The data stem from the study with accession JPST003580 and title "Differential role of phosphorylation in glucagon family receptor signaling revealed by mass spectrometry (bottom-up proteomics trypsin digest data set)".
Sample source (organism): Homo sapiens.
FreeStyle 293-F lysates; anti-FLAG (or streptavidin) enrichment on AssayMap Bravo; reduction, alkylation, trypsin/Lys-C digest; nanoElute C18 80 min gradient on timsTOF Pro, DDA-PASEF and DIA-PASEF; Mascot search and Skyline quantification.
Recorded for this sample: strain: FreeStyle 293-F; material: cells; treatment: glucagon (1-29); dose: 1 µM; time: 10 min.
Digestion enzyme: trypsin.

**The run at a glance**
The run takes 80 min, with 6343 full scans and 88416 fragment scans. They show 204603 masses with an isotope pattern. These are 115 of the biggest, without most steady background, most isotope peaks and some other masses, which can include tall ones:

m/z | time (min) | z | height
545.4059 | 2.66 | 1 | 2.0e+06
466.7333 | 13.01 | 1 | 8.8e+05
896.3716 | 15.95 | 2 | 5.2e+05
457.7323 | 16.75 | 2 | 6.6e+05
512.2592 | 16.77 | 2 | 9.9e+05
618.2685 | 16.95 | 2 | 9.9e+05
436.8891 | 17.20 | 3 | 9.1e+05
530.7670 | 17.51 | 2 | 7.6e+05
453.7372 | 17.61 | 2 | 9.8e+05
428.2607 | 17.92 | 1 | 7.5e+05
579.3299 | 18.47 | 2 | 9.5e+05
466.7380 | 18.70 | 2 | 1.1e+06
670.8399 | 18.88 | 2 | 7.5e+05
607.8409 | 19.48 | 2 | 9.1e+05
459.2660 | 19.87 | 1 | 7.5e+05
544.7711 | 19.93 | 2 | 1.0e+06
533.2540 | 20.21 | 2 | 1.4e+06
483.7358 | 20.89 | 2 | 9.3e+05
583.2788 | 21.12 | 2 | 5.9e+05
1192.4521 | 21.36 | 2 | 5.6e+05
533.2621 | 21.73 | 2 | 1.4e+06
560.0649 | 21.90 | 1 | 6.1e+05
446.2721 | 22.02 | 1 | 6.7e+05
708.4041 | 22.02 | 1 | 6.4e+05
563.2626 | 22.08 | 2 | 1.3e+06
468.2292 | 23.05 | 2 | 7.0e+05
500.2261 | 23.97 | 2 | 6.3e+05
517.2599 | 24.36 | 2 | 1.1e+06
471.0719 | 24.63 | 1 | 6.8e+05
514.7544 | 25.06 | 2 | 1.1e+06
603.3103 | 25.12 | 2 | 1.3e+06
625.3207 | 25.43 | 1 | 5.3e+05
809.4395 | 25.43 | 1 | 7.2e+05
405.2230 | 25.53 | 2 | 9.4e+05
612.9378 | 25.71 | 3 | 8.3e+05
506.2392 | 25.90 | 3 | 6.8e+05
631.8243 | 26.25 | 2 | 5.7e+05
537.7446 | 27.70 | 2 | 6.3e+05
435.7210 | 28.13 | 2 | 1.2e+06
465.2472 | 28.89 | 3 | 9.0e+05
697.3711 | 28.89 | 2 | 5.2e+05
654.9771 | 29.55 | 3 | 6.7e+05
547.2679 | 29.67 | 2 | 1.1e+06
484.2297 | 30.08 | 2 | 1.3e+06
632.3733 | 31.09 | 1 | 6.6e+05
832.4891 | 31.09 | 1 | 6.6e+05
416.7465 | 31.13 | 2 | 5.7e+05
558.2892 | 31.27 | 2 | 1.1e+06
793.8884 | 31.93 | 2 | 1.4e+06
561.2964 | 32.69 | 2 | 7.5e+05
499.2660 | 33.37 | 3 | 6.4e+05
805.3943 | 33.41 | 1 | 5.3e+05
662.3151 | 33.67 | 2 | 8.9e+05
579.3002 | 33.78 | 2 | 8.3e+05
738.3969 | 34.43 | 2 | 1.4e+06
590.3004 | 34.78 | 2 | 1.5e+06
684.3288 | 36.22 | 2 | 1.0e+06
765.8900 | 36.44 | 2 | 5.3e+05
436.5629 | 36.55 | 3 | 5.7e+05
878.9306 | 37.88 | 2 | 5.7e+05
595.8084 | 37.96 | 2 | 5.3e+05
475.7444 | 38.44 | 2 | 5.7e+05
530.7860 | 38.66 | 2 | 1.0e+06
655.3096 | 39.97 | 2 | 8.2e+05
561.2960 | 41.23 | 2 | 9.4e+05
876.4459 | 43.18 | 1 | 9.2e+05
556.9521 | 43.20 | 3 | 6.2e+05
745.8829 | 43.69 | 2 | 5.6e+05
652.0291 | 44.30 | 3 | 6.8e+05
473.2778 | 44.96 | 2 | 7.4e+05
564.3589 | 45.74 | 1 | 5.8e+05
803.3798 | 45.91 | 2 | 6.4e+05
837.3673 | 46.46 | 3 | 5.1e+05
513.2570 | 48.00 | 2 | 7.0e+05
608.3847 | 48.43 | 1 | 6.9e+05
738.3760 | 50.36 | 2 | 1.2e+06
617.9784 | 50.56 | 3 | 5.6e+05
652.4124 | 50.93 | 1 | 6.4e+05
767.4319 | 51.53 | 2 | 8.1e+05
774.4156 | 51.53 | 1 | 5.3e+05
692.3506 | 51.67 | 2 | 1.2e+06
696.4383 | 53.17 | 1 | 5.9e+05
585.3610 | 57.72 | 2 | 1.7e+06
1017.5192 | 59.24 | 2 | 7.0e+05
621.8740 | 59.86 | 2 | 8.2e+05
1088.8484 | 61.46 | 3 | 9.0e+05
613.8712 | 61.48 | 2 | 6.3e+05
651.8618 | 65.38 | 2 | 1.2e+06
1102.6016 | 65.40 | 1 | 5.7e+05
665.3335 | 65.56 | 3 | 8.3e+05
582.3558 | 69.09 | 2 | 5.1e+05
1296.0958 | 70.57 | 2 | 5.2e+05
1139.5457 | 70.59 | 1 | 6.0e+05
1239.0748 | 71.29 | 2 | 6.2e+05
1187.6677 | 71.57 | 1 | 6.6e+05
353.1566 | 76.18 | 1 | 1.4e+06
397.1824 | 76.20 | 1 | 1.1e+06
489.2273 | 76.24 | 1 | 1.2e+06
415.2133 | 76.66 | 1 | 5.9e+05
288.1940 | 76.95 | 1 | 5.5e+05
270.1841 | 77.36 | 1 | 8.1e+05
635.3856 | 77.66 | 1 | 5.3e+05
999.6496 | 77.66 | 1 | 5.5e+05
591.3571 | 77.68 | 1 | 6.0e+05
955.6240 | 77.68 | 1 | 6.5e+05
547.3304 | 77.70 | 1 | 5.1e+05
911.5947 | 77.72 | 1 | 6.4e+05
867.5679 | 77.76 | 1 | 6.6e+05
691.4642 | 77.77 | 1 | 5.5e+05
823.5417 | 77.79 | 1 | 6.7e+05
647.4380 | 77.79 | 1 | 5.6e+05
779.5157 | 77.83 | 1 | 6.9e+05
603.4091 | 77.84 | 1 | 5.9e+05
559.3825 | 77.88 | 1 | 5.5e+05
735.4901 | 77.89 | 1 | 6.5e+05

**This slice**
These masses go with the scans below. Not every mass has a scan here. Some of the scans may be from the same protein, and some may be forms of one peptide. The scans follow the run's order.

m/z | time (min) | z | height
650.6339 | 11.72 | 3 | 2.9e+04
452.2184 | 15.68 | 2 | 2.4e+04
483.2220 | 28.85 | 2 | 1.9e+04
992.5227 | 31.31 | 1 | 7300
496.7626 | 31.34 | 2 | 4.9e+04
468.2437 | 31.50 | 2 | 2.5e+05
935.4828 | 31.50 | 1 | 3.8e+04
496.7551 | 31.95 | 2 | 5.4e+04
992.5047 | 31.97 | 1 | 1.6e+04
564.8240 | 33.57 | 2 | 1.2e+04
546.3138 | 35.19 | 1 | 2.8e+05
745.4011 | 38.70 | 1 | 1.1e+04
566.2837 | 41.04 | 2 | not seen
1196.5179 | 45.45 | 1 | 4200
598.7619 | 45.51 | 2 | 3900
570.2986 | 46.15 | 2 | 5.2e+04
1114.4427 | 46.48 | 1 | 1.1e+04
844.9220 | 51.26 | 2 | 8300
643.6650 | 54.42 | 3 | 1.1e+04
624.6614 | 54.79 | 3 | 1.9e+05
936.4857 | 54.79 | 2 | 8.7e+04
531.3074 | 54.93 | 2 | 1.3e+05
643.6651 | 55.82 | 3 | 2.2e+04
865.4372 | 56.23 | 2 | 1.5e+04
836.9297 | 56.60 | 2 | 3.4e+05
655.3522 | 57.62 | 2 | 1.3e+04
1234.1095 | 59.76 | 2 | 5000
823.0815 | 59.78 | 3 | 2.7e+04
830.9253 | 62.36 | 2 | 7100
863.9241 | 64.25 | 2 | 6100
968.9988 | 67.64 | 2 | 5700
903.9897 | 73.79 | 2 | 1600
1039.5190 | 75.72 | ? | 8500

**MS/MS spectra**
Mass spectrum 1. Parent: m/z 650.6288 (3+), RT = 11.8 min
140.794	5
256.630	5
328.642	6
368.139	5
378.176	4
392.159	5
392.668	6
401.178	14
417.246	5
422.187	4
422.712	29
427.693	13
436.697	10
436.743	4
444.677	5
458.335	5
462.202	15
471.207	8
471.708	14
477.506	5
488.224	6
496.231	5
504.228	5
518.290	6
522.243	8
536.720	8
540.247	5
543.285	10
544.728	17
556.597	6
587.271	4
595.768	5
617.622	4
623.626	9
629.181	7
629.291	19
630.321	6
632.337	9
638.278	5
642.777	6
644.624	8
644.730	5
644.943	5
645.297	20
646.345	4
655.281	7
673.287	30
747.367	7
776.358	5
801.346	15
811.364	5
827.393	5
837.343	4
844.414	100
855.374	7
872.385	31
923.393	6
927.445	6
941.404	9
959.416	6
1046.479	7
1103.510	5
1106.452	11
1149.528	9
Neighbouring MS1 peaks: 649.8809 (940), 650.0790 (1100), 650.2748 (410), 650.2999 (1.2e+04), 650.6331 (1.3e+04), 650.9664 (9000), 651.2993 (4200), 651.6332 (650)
Peaks accounted for:
- 392.668: b6-17^2
- 401.178: b6^2
- 417.246: y4
- 422.712: y8^2
- 427.693: b7-18^2
- 436.697: b7^2
- 471.207: b8-18^2
- 496.231: y9^2
- 518.290: y5
- 540.247: b4-18
- 544.728: b9-18^2
- 629.291: precursor-64^3
- 632.337: y6
- 644.624: precursor-18^3
- 644.943: precursor-17^3
- 645.297: a5
- 655.281: b5-18
- 673.287: b5
- 747.367: y7
- 801.346: b6
- 827.393: y8-17
- 844.414: y8
- 872.385: b7
- 941.404: b8-18
- 959.416: b8
- 1106.452: b9
- 1149.528: y11
Leading candidate: [+57.0215]-ERNTDQASM[+15.9949]PDNTAAQK, 55%; alternatively E[+57.0215]RNTDQASM[+15.9949]PDNTAAQK, 10%; alternatively anything else, 35%
The site of the modification is ambiguous.
Source protein: Myosin-9 (MYH9, P35579) (or a close relative), if the peptide is right

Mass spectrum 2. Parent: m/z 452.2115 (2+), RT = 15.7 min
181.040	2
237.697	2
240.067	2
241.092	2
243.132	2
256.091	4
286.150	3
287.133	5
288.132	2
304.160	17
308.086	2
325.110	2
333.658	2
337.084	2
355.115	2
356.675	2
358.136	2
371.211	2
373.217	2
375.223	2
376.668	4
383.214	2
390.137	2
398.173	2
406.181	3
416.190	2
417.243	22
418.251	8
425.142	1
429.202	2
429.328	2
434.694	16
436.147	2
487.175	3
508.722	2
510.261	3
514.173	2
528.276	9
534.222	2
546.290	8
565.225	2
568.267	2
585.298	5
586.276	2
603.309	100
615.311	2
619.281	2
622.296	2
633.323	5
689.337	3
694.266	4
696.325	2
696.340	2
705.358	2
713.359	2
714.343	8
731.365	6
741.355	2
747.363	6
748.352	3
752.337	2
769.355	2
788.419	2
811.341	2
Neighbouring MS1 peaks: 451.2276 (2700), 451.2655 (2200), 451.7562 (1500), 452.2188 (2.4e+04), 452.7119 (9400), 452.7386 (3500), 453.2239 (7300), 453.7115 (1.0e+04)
Peaks accounted for:
- 243.132: internal-EL
- 286.150: y2-18
- 287.133: y2-17
- 304.160: y2
- 358.136: b3
- 417.243: y3
- 487.175: b4
- 528.276: y4-18
- 546.290: y4
- 585.298: y5-18
- 586.276: y5-17
- 603.309: y5
- 713.359: y6-18
- 714.343: y6-17
- 731.365: y6
Leading candidate: [+57.0215]-DQGELER, 90%
Source protein: Myosin-9 (MYH9, P35579)

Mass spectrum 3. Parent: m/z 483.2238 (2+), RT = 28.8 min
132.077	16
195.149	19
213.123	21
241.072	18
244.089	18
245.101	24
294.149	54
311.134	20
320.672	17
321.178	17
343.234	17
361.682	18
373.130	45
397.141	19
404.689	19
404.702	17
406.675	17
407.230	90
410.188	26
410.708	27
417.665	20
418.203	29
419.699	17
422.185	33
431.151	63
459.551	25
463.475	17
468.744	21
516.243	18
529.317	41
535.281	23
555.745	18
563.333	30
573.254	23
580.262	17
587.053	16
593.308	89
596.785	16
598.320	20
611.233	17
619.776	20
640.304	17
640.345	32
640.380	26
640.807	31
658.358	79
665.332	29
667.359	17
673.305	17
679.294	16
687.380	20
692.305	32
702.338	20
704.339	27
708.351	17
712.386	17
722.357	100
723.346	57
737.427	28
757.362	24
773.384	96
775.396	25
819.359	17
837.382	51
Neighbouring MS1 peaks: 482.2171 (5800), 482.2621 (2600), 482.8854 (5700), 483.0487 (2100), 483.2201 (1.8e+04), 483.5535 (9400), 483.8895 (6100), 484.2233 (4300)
Peaks accounted for:
- 244.089: b2
- 294.149: y2
- 343.234: y3-64
- 361.682: y5^2
- 373.130: b3
- 407.230: y3
- 410.188: y6-18^2
- 593.308: y4
- 658.358: y5-64
- 704.339: y5-18
- 722.357: y5
- 773.384: y6-64
- 819.359: y6-18
- 837.382: y6
Leading candidate: [+57.0215]-ADEWLM[+15.9949]K, 90%
Source protein: Myosin-9 (MYH9, P35579) (or a close relative)

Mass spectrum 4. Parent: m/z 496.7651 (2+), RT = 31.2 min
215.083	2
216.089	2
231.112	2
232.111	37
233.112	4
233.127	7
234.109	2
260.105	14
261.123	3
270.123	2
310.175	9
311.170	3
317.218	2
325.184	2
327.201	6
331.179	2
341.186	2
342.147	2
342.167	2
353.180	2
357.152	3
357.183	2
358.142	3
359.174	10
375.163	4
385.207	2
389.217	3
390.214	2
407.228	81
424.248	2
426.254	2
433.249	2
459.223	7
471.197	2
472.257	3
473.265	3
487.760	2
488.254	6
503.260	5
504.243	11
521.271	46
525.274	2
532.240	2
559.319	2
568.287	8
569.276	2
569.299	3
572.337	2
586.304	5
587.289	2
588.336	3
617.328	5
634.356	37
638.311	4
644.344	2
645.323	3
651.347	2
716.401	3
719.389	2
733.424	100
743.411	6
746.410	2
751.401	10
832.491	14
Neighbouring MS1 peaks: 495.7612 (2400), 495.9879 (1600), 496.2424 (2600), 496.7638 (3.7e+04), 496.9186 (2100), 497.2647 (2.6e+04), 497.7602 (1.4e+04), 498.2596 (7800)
Peaks accounted for:
- 232.111: a2
- 233.112: a2 13C
- 233.127: internal-PY-28
- 260.105: b2
- 261.123: internal-PY
- 310.175: y2
- 325.184: internal-INP
- 327.201: internal-VIN
- 331.179: a3
- 359.174: b3
- 375.163: internal-NPY
- 389.217: y3-18
- 407.228: y3
- 472.257: b4
- 487.760: precursor-18^2
- 488.254: precursor-17^2
- 503.260: y4-18
- 504.243: y4-17
- 521.271: y4
- 568.287: b5-18
- 569.276: b5-17
- 586.304: b5
- 617.328: y5-17
- 634.356: y5
- 716.401: y6-17
- 733.424: y6
- 832.491: y7
Leading candidate: C[+57.0215]VVINPYK, 99%
Source protein: Myosin-9 (MYH9, P35579) (or a close relative)

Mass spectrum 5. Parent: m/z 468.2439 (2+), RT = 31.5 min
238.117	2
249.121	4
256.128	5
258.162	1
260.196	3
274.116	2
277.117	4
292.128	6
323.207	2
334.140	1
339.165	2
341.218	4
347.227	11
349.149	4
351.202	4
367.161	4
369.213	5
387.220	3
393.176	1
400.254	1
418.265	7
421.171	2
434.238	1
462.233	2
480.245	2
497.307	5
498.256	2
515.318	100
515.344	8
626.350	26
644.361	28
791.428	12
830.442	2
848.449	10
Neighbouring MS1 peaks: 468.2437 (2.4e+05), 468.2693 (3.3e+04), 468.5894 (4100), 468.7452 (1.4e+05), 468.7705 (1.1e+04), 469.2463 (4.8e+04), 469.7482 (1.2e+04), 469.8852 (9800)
Peaks accounted for:
- 238.117: internal-PAS-18
- 249.121: internal-FE-28
- 256.128: internal-PAS
- 258.162: y5^2
- 260.196: y2
- 274.116: b3-18
- 277.117: internal-FE
- 292.128: b3
- 334.140: internal-GFE
- 347.227: y3
- 369.213: internal-PASL
- 393.176: a4
- 400.254: y4-18
- 418.265: y4
- 421.171: b4
- 497.307: y5-18
- 515.318: y5
- 626.350: y6-18
- 644.361: y6
- 791.428: y7
- 830.442: y8-18
- 848.449: y8
Leading candidate: SGFEPASLK, 99%
Source protein: Myosin-9 (MYH9, P35579)

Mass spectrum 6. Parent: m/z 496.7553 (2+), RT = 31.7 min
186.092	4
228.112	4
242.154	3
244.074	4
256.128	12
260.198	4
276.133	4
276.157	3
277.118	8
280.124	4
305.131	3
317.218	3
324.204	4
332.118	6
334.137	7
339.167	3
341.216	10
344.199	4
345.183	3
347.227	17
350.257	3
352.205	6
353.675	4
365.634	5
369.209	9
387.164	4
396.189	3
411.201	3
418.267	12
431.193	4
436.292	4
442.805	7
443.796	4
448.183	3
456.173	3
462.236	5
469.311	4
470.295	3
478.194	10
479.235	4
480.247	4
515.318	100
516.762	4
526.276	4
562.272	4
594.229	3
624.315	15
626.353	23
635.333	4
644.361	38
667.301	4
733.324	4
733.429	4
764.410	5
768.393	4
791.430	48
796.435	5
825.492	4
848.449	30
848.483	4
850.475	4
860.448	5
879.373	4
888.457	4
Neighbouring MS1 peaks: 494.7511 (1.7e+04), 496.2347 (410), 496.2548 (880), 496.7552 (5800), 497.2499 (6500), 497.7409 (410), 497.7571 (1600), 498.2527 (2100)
Compared with scan 5, this peptide measures about 57.02 Da heavier. Shared peaks include scan 5's y2, y3, y4, y5, y6, y7 and y8. Shifted by that mass: that scan's b4 to 478.194.
Peaks accounted for:
- 256.128: internal-PAS
- 260.198: y2
- 277.118: internal-FE
- 334.137: internal-GFE
- 347.227: y3
- 418.267: y4
- 431.193: internal-GFEP
- 478.194: b4
- 515.318: y5
- 626.353: y6-18
- 644.361: y6
- 733.324: b7
- 791.430: y7
- 848.449: y8
Leading candidate: [+57.0215]-SGFEPASLK, 85%; alternatively anything else, 15%
Source protein: Myosin-9 (MYH9, P35579)

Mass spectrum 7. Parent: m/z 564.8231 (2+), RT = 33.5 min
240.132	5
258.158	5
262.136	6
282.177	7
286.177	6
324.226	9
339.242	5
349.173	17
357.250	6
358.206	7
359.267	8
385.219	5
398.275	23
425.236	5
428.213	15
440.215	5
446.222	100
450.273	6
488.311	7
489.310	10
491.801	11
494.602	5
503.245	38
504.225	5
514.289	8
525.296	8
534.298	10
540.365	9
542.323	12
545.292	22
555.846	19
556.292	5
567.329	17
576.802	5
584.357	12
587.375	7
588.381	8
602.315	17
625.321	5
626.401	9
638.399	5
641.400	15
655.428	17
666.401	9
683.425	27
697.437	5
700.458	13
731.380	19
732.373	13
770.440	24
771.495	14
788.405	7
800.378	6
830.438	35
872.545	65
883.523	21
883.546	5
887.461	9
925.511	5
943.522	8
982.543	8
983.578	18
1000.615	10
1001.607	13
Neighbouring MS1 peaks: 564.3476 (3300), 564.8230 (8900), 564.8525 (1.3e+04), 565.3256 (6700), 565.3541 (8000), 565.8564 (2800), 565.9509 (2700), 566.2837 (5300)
Peaks accounted for:
- 262.136: y2
- 282.177: b2-17
- 349.173: y3
- 398.275: b3
- 428.213: y4-18
- 446.222: y4
- 545.292: y5
- 567.329: b4-17
- 584.357: b4
- 655.428: a5
- 666.401: b5-17
- 683.425: b5
- 731.380: y6
- 830.438: y7
- 925.511: y8-18
- 943.522: y8
- 982.543: b8
Leading candidate: [+57.0215]-KLVWVPSDK, 90%
Source protein: Myosin-9 (MYH9, P35579)

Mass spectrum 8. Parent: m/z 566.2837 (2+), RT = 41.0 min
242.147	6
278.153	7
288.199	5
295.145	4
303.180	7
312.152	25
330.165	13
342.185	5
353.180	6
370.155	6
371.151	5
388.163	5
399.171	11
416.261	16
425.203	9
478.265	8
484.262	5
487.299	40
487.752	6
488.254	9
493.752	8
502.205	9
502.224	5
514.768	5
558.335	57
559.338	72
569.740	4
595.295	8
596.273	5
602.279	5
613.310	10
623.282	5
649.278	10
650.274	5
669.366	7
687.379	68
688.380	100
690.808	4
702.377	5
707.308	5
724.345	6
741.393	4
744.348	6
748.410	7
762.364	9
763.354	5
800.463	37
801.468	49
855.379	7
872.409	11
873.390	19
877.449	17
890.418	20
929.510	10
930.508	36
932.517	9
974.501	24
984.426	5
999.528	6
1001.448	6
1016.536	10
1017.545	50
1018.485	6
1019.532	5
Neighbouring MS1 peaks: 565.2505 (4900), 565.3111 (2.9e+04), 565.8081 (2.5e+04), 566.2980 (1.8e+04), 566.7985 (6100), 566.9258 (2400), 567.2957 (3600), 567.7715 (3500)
Peaks accounted for:
- 242.147: b2
- 353.180: b3-17
- 370.155: y3-18
- 388.163: y3
- 502.205: y4
- 649.278: y5
- 744.348: y6-18
- 762.364: y6
- 872.409: y7-18
- 873.390: y7-17
- 890.418: y7
- 1001.448: y8-17
- 1018.485: y8
Leading candidate: LQQLFNHTM, 90%
Source protein: Myosin-9 (MYH9, P35579) (or a close relative)

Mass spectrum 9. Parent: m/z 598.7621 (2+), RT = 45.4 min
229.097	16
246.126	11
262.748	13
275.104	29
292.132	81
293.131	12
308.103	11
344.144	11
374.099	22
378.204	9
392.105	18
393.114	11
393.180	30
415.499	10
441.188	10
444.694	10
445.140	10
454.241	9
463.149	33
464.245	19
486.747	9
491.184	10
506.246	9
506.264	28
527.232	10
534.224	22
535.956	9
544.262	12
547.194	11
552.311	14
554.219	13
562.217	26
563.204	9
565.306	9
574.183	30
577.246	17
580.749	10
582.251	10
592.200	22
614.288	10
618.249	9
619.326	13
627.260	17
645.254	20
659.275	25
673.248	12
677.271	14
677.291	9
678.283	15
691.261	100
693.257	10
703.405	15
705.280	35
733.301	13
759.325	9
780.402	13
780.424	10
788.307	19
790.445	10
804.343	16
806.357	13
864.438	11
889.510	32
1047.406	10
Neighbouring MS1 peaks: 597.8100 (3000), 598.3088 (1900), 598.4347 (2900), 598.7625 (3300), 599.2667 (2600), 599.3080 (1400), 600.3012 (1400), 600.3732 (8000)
Peaks accounted for:
- 292.132: y2
- 344.144: b3
- 393.180: y3
- 463.149: internal-EDM[+15.9949]A
- 491.184: b4
- 506.264: y4
- 534.224: a5
- 562.217: b5
- 627.260: b6-64
- 673.248: b6-18
- 691.261: b6
- 804.343: b7
- 1047.406: b9-18
Leading candidate: VEDM[+15.9949]AELTC[+57.0215]L, 99%
Source protein: Myosin-9 (MYH9, P35579) (or a close relative)

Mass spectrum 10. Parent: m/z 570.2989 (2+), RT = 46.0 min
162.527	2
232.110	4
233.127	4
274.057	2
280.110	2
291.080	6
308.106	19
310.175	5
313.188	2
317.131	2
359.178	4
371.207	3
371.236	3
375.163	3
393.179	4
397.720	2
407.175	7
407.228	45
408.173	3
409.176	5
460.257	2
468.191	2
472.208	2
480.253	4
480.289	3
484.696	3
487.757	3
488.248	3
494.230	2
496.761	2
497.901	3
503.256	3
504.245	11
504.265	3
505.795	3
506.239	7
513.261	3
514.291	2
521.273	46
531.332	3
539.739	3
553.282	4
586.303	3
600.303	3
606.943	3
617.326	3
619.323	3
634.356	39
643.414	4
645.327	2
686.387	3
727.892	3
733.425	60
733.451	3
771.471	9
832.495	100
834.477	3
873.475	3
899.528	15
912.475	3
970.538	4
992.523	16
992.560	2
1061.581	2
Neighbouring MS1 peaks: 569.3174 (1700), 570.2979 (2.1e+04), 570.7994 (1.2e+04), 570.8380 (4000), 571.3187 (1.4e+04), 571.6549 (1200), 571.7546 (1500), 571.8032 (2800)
Against scan 4, this peptide measures about 147.07 Da heavier. The peaks in common include scan 4's y2, y3, y4, y5, y6 and y7. Moved by the same mass: scan 4's b2 to 407.175 (b3 here), b3 to 506.239 (b4 here), b4 to 619.323 (b5 here).
Peaks accounted for:
- 280.110: a2
- 308.106: b2
- 310.175: y2
- 359.178: internal-C[+57.0215]VV
- 407.175: b3
- 407.228: y3
- 488.248: y8-17^2
- 496.761: y8^2
- 504.245: y4-17
- 506.239: b4
- 521.273: y4
- 617.326: y5-17
- 619.323: b5
- 634.356: y5
- 733.425: y6
- 832.495: y7
- 992.523: y8
Leading candidate: FC[+57.0215]VVINPYK, 99%
Source protein: Myosin-9 (MYH9, P35579) (or a close relative)

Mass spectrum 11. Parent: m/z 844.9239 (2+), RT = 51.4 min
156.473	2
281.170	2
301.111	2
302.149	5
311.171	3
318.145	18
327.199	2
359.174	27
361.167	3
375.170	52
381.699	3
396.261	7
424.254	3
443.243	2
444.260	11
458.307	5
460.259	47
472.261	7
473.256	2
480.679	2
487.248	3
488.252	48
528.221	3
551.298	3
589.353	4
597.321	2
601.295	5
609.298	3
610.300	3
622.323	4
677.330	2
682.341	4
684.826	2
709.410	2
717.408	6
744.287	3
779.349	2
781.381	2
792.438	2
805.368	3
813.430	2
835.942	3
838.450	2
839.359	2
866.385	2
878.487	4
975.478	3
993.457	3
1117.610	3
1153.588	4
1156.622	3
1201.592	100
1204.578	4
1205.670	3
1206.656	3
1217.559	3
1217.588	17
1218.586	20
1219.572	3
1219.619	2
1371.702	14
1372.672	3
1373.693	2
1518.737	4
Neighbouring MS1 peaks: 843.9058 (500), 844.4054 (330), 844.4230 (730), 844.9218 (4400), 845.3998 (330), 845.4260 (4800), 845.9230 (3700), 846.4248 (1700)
Peaks accounted for:
- 311.171: b3-64
- 318.145: b2
- 375.170: b3
- 424.254: b4-64
- 458.307: y4
- 460.259: a4
- 488.252: b4
- 589.353: y5
- 601.295: y10^2
- 717.408: y6
- 744.287: internal-PEEEQM
- 975.478: y8
- 1201.592: y10
- 1371.702: y12
- 1518.737: y13
Leading candidate: [+57.0215]-IM[+15.9949]GIPEEEQMGLLR, 90%
Source protein: Myosin-9 (MYH9, P35579)

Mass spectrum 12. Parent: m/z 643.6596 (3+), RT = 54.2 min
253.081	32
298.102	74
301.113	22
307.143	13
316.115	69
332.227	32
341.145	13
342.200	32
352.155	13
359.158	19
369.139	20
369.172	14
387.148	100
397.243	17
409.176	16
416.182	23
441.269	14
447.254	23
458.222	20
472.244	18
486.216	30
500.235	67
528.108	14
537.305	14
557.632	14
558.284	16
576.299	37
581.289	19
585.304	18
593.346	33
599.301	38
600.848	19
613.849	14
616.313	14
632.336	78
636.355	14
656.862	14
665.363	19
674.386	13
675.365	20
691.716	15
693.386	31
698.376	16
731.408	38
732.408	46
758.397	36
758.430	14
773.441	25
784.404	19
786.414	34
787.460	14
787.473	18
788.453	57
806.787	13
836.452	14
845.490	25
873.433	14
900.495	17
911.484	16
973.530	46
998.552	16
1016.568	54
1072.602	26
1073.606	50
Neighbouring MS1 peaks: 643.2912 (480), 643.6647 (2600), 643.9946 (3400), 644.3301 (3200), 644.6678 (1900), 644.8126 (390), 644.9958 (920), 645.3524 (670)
Peaks accounted for:
- 332.227: y3
- 593.346: y10^2
- 632.336: y5
- 693.386: y12^2
- 731.408: y6
- 786.414: y14^2
- 973.530: y8
- 1072.602: y9
Leading candidate: EEVGEEAIVELVE[+57.0215]NGKK, 25%; alternatively EEVGEEAIVELVENGK[+57.0215]K, 10%; alternatively anything else, 65%
The site of the modification is ambiguous.
Source protein: Myosin-9 (MYH9, P35579), if the peptide is right

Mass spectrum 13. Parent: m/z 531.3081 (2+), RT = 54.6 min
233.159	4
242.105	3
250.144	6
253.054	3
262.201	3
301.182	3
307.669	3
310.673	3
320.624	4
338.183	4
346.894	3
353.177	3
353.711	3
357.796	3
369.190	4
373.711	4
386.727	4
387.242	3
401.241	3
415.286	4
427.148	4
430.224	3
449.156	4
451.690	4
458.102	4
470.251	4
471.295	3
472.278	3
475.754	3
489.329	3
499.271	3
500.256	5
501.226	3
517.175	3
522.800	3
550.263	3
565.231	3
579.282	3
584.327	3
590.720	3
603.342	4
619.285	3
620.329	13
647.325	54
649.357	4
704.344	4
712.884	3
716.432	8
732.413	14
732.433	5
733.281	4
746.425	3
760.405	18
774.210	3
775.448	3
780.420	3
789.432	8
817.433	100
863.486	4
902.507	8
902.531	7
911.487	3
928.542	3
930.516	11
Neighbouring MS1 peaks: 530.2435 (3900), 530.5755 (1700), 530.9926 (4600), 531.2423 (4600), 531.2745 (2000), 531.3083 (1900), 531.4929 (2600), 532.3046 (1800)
Peaks accounted for:
- 415.286: y4
- 500.256: b5
- 522.800: precursor-17^2
- 647.325: b6
- 732.413: a7
- 760.405: b7
- 789.432: a8
- 817.433: b8
- 930.516: b9
Leading candidate: RQGASFIGIL, 50%; alternatively RQGASFLGIL, 50%
Mass alone cannot separate the I and L versions.
Source protein: Myosin-9 (MYH9, P35579) (or a close relative)

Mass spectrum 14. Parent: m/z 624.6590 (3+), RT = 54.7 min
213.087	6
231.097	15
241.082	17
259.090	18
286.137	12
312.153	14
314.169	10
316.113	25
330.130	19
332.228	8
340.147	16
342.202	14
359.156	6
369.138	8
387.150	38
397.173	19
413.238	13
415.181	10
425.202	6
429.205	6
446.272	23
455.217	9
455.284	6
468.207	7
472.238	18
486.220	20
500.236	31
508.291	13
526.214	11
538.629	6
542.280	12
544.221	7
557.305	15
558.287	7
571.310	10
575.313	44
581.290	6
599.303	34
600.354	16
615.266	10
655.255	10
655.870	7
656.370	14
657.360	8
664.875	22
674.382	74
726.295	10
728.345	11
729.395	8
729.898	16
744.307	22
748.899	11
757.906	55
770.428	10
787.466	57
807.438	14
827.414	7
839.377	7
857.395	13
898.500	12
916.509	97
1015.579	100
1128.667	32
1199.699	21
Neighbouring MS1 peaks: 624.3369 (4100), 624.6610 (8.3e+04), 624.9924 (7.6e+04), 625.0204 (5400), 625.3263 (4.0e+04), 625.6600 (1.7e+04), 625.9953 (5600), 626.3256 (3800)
Peaks accounted for:
- 231.097: a2
- 241.082: b2-18
- 259.090: b2
- 286.137: internal-EVG
- 314.169: internal-EAI
- 316.113: internal-GEE
- 330.130: internal-EEA
- 332.228: y3
- 340.147: b3-18
- 342.202: internal-IVE
- 387.150: internal-GEEA
- 397.173: b4-18
- 413.238: internal-EAIV
- 415.181: b4
- 446.272: y4
- 455.284: internal-IVEL
- 508.291: y9^2
- 526.214: b5-18
- 538.629: y15^3
- 544.221: b5
- 557.305: y5-18
- 558.287: y5-17
- 575.313: y5
- 600.354: y11^2
- 655.255: b6-18
- 655.870: y12-18^2
- 656.370: y6-18
- 657.360: y6-17
- 664.875: y12^2
- 674.382: y6
- 726.295: b7-18
- 729.395: y13^2
- 744.307: b7
- 748.899: y14-18^2
- 757.906: y14^2
- 787.466: y7
- 807.438: y15^2
- 839.377: b8-18
- 857.395: b8
- 898.500: y8-18
- 916.509: y8
- 1015.579: y9
- 1128.667: y10
- 1199.699: y11
Leading candidate: EEVGEEAIVELVENGKK, 99%
Source protein: Myosin-9 (MYH9, P35579)

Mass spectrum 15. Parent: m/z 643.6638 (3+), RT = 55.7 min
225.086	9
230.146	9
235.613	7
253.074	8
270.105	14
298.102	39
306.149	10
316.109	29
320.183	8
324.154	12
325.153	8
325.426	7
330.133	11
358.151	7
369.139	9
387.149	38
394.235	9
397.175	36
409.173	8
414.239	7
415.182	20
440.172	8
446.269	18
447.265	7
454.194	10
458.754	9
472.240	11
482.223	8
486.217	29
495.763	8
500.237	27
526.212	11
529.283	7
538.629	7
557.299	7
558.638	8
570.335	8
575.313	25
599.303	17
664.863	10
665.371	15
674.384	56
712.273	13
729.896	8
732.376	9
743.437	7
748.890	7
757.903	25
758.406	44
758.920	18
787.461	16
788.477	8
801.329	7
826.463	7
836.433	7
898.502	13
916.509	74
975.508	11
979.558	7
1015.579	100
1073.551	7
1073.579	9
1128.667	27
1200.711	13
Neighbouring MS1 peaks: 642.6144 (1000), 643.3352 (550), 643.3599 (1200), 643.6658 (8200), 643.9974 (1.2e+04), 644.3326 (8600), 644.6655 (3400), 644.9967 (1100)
Relative to scan 14, this peptide measures about 57.01 Da heavier. Recurring here: scan 14's y6, y7, y8, y9, y10, y12^2, y14^2 and y15^3. Shifted by that mass: scan 14's b2 to 316.109, b7 to 801.329.
Peaks accounted for:
- 298.102: b2-18
- 316.109: b2
- 387.149: internal-GEEA
- 394.235: y7^2
- 397.175: b3-18
- 415.182: b3
- 446.269: y4
- 454.194: b4-18
- 458.754: y8^2
- 538.629: y15^3
- 557.299: y5-18
- 575.313: y5
- 664.863: y12^2
- 674.384: y6
- 712.273: b6-18
- 748.890: y14-18^2
- 757.903: y14^2
- 758.406: y14^2 13C
- 787.461: y7
- 801.329: b7
- 898.502: y8-18
- 916.509: y8
- 1015.579: y9
- 1128.667: y10
Leading candidate: [+57.0215]-EEVGEEAIVELVENGKK, 55%; alternatively EE[+57.0215]VGEEAIVELVENGKK, 10%; alternatively E[+57.0215]EVGEEAIVELVENGKK, 10%; alternatively anything else, 25%
The site of the modification is ambiguous.
Source protein: Myosin-9 (MYH9, P35579), if the peptide is right

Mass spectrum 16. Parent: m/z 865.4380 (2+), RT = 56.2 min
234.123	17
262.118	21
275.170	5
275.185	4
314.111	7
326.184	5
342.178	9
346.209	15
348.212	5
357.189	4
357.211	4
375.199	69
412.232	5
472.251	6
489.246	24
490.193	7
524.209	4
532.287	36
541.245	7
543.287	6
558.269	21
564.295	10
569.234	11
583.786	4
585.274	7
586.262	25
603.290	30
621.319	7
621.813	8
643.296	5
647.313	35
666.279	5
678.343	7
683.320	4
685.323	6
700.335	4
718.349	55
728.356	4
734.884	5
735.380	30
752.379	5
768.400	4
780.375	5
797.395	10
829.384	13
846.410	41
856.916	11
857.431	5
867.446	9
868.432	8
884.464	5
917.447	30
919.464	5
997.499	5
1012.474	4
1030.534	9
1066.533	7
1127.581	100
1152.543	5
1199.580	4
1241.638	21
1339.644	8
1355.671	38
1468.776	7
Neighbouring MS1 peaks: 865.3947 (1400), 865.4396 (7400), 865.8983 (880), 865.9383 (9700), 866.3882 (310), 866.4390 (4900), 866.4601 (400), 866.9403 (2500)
Peaks accounted for: none made
Leading candidate: no confident match

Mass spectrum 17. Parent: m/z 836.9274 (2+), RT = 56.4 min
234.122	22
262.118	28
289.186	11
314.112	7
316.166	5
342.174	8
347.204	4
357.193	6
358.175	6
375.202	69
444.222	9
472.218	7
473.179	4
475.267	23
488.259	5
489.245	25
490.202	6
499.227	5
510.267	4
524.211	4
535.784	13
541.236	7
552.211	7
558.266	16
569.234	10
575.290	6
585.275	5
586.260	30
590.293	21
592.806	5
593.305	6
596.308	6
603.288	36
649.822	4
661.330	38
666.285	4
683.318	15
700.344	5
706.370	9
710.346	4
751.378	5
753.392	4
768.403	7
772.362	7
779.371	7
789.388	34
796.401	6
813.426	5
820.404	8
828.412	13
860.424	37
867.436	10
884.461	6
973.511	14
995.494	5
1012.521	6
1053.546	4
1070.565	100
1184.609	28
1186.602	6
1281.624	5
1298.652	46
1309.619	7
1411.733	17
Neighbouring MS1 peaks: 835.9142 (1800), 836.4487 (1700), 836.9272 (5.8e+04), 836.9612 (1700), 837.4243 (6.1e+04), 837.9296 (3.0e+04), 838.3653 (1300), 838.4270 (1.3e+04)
Peaks accounted for:
- 234.122: a2
- 262.118: b2
- 289.186: y3
- 347.204: a3
- 357.193: b3-18
- 358.175: b3-17
- 375.202: b3
- 472.218: b4-17
- 475.267: y4
- 489.245: b4
- 535.784: y10^2
- 575.290: a5
- 585.275: b5-18
- 586.260: b5-17
- 590.293: y5
- 592.806: y11^2
- 593.305: y11^2 13C
- 596.308: internal-PLAQAD
- 603.288: b5
- 649.822: y12^2
- 661.330: y6
- 683.318: b6-17
- 700.344: b6
- 706.370: y13^2
- 772.362: y7-17
- 789.388: y7
- 796.401: b7-17
- 813.426: b7
- 828.412: precursor-17^2
- 860.424: y8
- 867.436: b8-17
- 884.461: b8
- 973.511: y9
- 995.494: b9-17
- 1012.521: b9
- 1053.546: y10-17
- 1070.565: y10
- 1184.609: y11
- 1281.624: y12-17
- 1298.652: y12
- 1411.733: y13
Leading candidate: NFINNPLAQADWAAK, 99%
Source protein: Myosin-9 (MYH9, P35579)

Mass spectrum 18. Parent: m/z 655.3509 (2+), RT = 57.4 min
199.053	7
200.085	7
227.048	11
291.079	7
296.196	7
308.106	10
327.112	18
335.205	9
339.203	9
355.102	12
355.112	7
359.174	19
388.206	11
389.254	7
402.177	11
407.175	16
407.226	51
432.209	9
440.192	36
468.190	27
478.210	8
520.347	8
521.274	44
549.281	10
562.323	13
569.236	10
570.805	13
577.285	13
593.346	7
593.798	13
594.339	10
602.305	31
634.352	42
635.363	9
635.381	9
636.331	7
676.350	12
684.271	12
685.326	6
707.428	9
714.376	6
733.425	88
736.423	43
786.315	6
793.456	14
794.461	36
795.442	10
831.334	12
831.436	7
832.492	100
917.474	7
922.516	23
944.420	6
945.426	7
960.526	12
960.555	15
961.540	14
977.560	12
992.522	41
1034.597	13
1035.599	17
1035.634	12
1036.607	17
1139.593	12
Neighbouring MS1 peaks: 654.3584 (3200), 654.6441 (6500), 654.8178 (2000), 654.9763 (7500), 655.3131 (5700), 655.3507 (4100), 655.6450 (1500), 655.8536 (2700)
Relative to scan 10, this peptide measures about 170.10 Da heavier. Recurring here: that scan's y3, y4, y5, y6, y7 and y8. Shifted by that mass: scan 10's b2 to 478.210 (b4 here), b3 to 577.285 (b5 here), b4 to 676.350 (b6 here).
Peaks accounted for:
- 359.174: internal-C[+57.0215]VV
- 407.175: internal-FC[+57.0215]V
- 407.226: y3
- 478.210: b4
- 521.274: y4
- 549.281: a5
- 577.285: b5
- 634.352: y5
- 676.350: b6
- 733.425: y6
- 832.492: y7
- 992.522: y8
- 1139.593: y9
Leading candidate: GLFC[+57.0215]VVINPYK, 99%
Source protein: Myosin-9 (MYH9, P35579) (or a close relative)

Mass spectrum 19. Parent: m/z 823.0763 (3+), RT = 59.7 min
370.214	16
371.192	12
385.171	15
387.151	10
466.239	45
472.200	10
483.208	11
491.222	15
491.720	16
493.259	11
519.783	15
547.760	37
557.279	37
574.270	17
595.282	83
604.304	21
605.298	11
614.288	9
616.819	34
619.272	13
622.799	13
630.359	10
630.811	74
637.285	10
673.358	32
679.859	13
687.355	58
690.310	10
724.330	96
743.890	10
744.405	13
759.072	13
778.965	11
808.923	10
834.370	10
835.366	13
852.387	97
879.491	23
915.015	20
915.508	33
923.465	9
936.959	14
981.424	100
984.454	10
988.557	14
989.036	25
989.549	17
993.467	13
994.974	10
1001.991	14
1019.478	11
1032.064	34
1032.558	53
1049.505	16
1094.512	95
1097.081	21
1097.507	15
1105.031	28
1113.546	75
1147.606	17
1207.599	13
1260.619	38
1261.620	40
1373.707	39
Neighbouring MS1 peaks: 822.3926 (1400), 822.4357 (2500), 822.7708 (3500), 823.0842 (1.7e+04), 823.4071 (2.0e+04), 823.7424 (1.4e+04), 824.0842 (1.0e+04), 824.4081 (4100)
Peaks accounted for:
- 370.214: b3
- 371.192: internal-LEQ
- 387.151: internal-EQE
- 466.239: y3
- 491.222: y7^2
- 491.720: y7^2 13C
- 547.760: y8^2
- 557.279: b9^2
- 595.282: y4
- 604.304: y9^2
- 630.359: b5
- 630.811: b10^2
- 687.355: b11^2
- 724.330: y5
- 743.890: b12^2
- 744.405: b6
- 834.370: y6-18
- 835.366: y6-17
- 852.387: y6
- 936.959: b15^2
- 981.424: y7
- 984.454: y15-17^2
- 1049.505: y16^2
- 1094.512: y8
- 1105.031: y17-17^2
- 1113.546: b9
- 1207.599: y9
- 1260.619: b10
- 1261.620: b10 13C
- 1373.707: b11
Leading candidate: LQQLFNHTMFILEQEEYQR, 99%
Source protein: Myosin-9 (MYH9, P35579) (or a close relative)

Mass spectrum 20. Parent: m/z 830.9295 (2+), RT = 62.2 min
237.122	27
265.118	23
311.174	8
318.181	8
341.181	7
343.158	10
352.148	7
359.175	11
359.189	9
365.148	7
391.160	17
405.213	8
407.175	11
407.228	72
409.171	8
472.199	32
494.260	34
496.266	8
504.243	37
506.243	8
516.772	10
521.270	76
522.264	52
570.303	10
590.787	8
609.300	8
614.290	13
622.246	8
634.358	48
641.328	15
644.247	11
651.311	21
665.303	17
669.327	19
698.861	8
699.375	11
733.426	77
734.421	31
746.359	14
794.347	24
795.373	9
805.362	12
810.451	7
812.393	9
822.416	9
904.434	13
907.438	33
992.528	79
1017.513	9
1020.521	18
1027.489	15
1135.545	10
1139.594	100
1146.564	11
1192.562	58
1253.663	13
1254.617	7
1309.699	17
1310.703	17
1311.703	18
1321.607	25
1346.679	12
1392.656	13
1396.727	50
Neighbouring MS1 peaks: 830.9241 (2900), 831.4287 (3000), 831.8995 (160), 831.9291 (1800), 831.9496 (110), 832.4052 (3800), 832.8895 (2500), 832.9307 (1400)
Against scan 18, the neutral mass is about 351.16 Da heavier. The peaks in common include scan 18's y3, y4, y5, y6, y8 and y9. Moved by the same mass: scan 18's b6 to 1027.489 (b9 here).
Peaks accounted for:
- 237.122: a2
- 265.118: b2
- 318.181: internal-GLF
- 352.148: b3
- 359.175: internal-C[+57.0215]VV
- 391.160: b4-18
- 405.213: internal-SGLF
- 407.175: internal-FC[+57.0215]V
- 407.228: y3
- 409.171: b4
- 494.260: a5
- 504.243: b5-18
- 506.243: internal-FC[+57.0215]VV
- 521.270: y4
- 522.264: b5
- 570.303: y9^2
- 634.358: y5
- 641.328: a6
- 651.311: b6-18
- 669.327: b6
- 698.861: y12^2
- 733.426: y6
- 822.416: precursor-17^2
- 992.528: y8
- 1027.489: b9
- 1139.594: y9
- 1254.617: b11
- 1309.699: y11
- 1310.703: y11 13C
- 1311.703: y11 13C2
- 1396.727: y12
Leading candidate: TYSGLFC[+57.0215]VVINPYK, 99%
Source protein: Myosin-9 (MYH9, P35579) (or a close relative)

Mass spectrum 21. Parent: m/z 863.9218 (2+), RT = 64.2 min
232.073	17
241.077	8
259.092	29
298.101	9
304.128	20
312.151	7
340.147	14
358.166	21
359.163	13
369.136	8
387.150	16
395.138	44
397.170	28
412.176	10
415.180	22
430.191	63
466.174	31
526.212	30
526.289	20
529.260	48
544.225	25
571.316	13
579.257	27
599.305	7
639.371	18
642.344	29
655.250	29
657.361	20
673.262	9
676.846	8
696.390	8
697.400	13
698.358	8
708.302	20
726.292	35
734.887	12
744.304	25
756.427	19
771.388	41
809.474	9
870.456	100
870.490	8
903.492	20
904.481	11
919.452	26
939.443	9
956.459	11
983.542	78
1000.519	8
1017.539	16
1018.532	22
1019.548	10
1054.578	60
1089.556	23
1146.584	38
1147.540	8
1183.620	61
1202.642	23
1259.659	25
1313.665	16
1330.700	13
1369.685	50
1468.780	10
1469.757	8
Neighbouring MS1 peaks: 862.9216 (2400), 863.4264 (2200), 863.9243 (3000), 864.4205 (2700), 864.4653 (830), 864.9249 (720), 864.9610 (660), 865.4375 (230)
Compared with scan 14, the neutral mass is about 145.13 Da lighter. Recurring here: that scan's b2, b4, b5 and b7. Moved by the same mass: scan 14's y5 to 430.191 (y4 here), y6 to 529.260 (y5 here), y7 to 642.344 (y6 here), y8 to 771.388 (y7 here), y9 to 870.456 (y8 here).
Peaks accounted for:
- 259.092: b2
- 340.147: b3-18
- 358.166: b3
- 387.150: internal-GEEA
- 397.170: b4-18
- 412.176: y4-18
- 415.180: b4
- 430.191: y4
- 526.212: b5-18
- 529.260: y5
- 544.225: b5
- 642.344: y6
- 655.250: b6-18
- 673.262: b6
- 726.292: b7-18
- 734.887: y14^2
- 744.304: b7
- 771.388: y7
- 870.456: y8
- 956.459: b9
- 983.542: y9
- 1054.578: y10
- 1183.620: y11
- 1369.685: y13
Leading candidate: EEVGEEAIVELVEN[-17.0265]GK, 70%; alternatively anything else, 30%
Source protein: Myosin-9 (MYH9, P35579), if the peptide is right

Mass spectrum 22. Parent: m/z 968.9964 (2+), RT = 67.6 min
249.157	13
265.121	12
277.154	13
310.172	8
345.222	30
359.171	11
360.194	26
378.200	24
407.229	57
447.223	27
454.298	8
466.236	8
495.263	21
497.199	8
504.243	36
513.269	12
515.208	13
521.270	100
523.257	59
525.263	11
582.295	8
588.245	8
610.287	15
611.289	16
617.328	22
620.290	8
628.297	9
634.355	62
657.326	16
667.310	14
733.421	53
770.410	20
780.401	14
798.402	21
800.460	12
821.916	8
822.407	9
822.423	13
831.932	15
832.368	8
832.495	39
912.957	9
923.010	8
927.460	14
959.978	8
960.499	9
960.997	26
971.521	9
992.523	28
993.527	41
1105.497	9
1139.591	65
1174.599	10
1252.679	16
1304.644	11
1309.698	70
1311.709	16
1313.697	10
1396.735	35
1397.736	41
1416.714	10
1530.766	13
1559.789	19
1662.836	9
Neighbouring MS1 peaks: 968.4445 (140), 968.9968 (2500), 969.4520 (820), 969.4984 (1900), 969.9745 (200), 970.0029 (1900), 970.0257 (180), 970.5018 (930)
Compared with scan 20, this peptide measures about 276.13 Da heavier. Shared peaks include that scan's y3, y4, y5, y6, y8, y9, y11 and y12. Shifted by that mass: that scan's b3 to 628.297 (b5 here), b5 to 798.402 (b7 here), b11 to 1530.766 (b13 here).
Peaks accounted for:
- 249.157: a2
- 277.154: b2
- 310.172: y2
- 359.171: internal-C[+57.0215]VV
- 360.194: b3-18
- 378.200: b3
- 407.229: y3
- 504.243: y4-17
- 521.270: y4
- 523.257: b4-18
- 610.287: b5-18
- 617.328: y5-17
- 628.297: b5
- 634.355: y5
- 667.310: b6-18
- 733.421: y6
- 770.410: a7
- 780.401: y13^2
- 798.402: b7
- 821.916: y14-18^2
- 822.407: y14-17^2
- 822.423: y14-18^2 13C
- 832.495: y7
- 927.460: b8-18
- 959.978: precursor-18^2
- 992.523: y8
- 1105.497: b9
- 1139.591: y9
- 1252.679: y10
- 1309.698: y11
- 1396.735: y12
- 1397.736: y12 13C
- 1416.714: b12
- 1530.766: b13
- 1559.789: y13
Leading candidate: IYTYSGLFC[+57.0215]VVINPYK, 99%
Source protein: Myosin-9 (MYH9, P35579) (or a close relative)

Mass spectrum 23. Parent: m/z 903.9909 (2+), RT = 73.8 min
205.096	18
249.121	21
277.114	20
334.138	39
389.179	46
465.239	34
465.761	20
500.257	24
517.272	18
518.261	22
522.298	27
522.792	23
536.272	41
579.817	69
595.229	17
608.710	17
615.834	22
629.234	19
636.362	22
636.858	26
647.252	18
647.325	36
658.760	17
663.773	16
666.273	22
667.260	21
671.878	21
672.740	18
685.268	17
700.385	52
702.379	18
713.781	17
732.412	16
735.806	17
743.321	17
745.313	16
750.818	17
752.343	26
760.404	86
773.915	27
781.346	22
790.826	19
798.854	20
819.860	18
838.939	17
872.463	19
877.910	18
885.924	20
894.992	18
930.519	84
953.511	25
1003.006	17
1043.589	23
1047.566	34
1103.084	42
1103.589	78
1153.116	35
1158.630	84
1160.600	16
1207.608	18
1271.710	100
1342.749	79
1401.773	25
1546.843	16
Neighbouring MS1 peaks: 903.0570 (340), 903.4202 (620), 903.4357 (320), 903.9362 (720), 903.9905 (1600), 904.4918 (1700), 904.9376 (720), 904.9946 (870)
Peaks accounted for:
- 205.096: internal-GF
- 334.138: internal-GFE
- 465.239: y4
- 465.761: b9^2
- 500.257: b5
- 518.261: y5-18
- 522.298: b10^2
- 536.272: y5
- 579.817: b11^2
- 636.362: b12^2
- 636.858: b12^2 13C
- 647.325: b6
- 671.878: b13^2
- 700.385: b14^2
- 732.412: a7
- 760.404: b7
- 773.915: b15^2
- 894.992: precursor-18^2
- 930.519: b9
- 1043.589: b10
- 1047.566: y10
- 1158.630: b11
- 1271.710: b12
- 1342.749: b13
- 1546.843: b15
Leading candidate: RQGASFIGILDIAGFEI, 50%; alternatively RQGASFLGILDIAGFEI, 50%
Mass alone cannot separate the I and L versions.
Source protein: Myosin-9 (MYH9, P35579) (or a close relative)

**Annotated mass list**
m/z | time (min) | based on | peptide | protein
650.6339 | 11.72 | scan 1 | [+57.0215]-ERNTDQASM[+15.9949]PDNTAAQK (uncertain) | MYH9 (or a close relative), if the peptide is right
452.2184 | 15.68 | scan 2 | [+57.0215]-DQGELER | MYH9
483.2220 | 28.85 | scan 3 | [+57.0215]-ADEWLM[+15.9949]K | MYH9 (or a close relative)
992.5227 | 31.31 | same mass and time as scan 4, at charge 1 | C[+57.0215]VVINPYK | MYH9 (or a close relative)
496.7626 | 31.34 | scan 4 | C[+57.0215]VVINPYK | MYH9 (or a close relative)
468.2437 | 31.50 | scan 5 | SGFEPASLK | MYH9
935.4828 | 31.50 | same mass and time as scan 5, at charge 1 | SGFEPASLK | MYH9
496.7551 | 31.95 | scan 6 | [+57.0215]-SGFEPASLK | MYH9
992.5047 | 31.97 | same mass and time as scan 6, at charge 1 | [+57.0215]-SGFEPASLK | MYH9
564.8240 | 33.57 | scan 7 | [+57.0215]-KLVWVPSDK | MYH9
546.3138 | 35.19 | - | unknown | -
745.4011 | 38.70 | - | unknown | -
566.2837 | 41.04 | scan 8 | LQQLFNHTM | MYH9 (or a close relative)
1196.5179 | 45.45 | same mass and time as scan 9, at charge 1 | VEDM[+15.9949]AELTC[+57.0215]L | MYH9 (or a close relative)
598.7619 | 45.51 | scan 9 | VEDM[+15.9949]AELTC[+57.0215]L | MYH9 (or a close relative)
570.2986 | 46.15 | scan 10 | FC[+57.0215]VVINPYK | MYH9 (or a close relative)
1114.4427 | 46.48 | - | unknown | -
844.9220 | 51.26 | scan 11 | [+57.0215]-IM[+15.9949]GIPEEEQMGLLR | MYH9
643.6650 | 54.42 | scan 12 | EEVGEEAIVELVE[+57.0215]NGKK (only a guess) | MYH9, if the peptide is right
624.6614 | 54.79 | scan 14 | EEVGEEAIVELVENGKK | MYH9
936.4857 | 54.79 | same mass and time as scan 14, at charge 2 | EEVGEEAIVELVENGKK | MYH9
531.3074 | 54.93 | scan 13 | RQGASFIGIL (I or L uncertain) | MYH9 (or a close relative)
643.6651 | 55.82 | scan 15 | [+57.0215]-EEVGEEAIVELVENGKK (uncertain) | MYH9, if the peptide is right
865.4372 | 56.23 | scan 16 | unknown | -
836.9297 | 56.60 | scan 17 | NFINNPLAQADWAAK | MYH9
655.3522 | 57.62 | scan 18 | GLFC[+57.0215]VVINPYK | MYH9 (or a close relative)
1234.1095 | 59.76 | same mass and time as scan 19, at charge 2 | LQQLFNHTMFILEQEEYQR | MYH9 (or a close relative)
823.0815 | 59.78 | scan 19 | LQQLFNHTMFILEQEEYQR | MYH9 (or a close relative)
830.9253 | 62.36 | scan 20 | TYSGLFC[+57.0215]VVINPYK | MYH9 (or a close relative)
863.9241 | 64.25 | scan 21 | EEVGEEAIVELVEN[-17.0265]GK (uncertain) | MYH9, if the peptide is right
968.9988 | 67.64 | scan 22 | IYTYSGLFC[+57.0215]VVINPYK | MYH9 (or a close relative)
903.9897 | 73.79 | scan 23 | RQGASFIGILDIAGFEI (I or L uncertain) | MYH9 (or a close relative)
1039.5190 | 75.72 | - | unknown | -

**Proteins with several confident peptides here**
- Scans 2, 3, 4, 5, 6, 7, 8, 9, 10, 11, 13, 14, 17, 18, 19, 20, 22 and 23: 17 peptides of Myosin-9 (MYH9, P35579). These scans cover residues 15-64, 83-92, 110-125, 203-209, 328-341, 442-458, 476-494 and 581-587 of its 1960 residues. 11 of the peptides could also come from a close relative. Scans 1, 12, 15 and 21 may belong here too.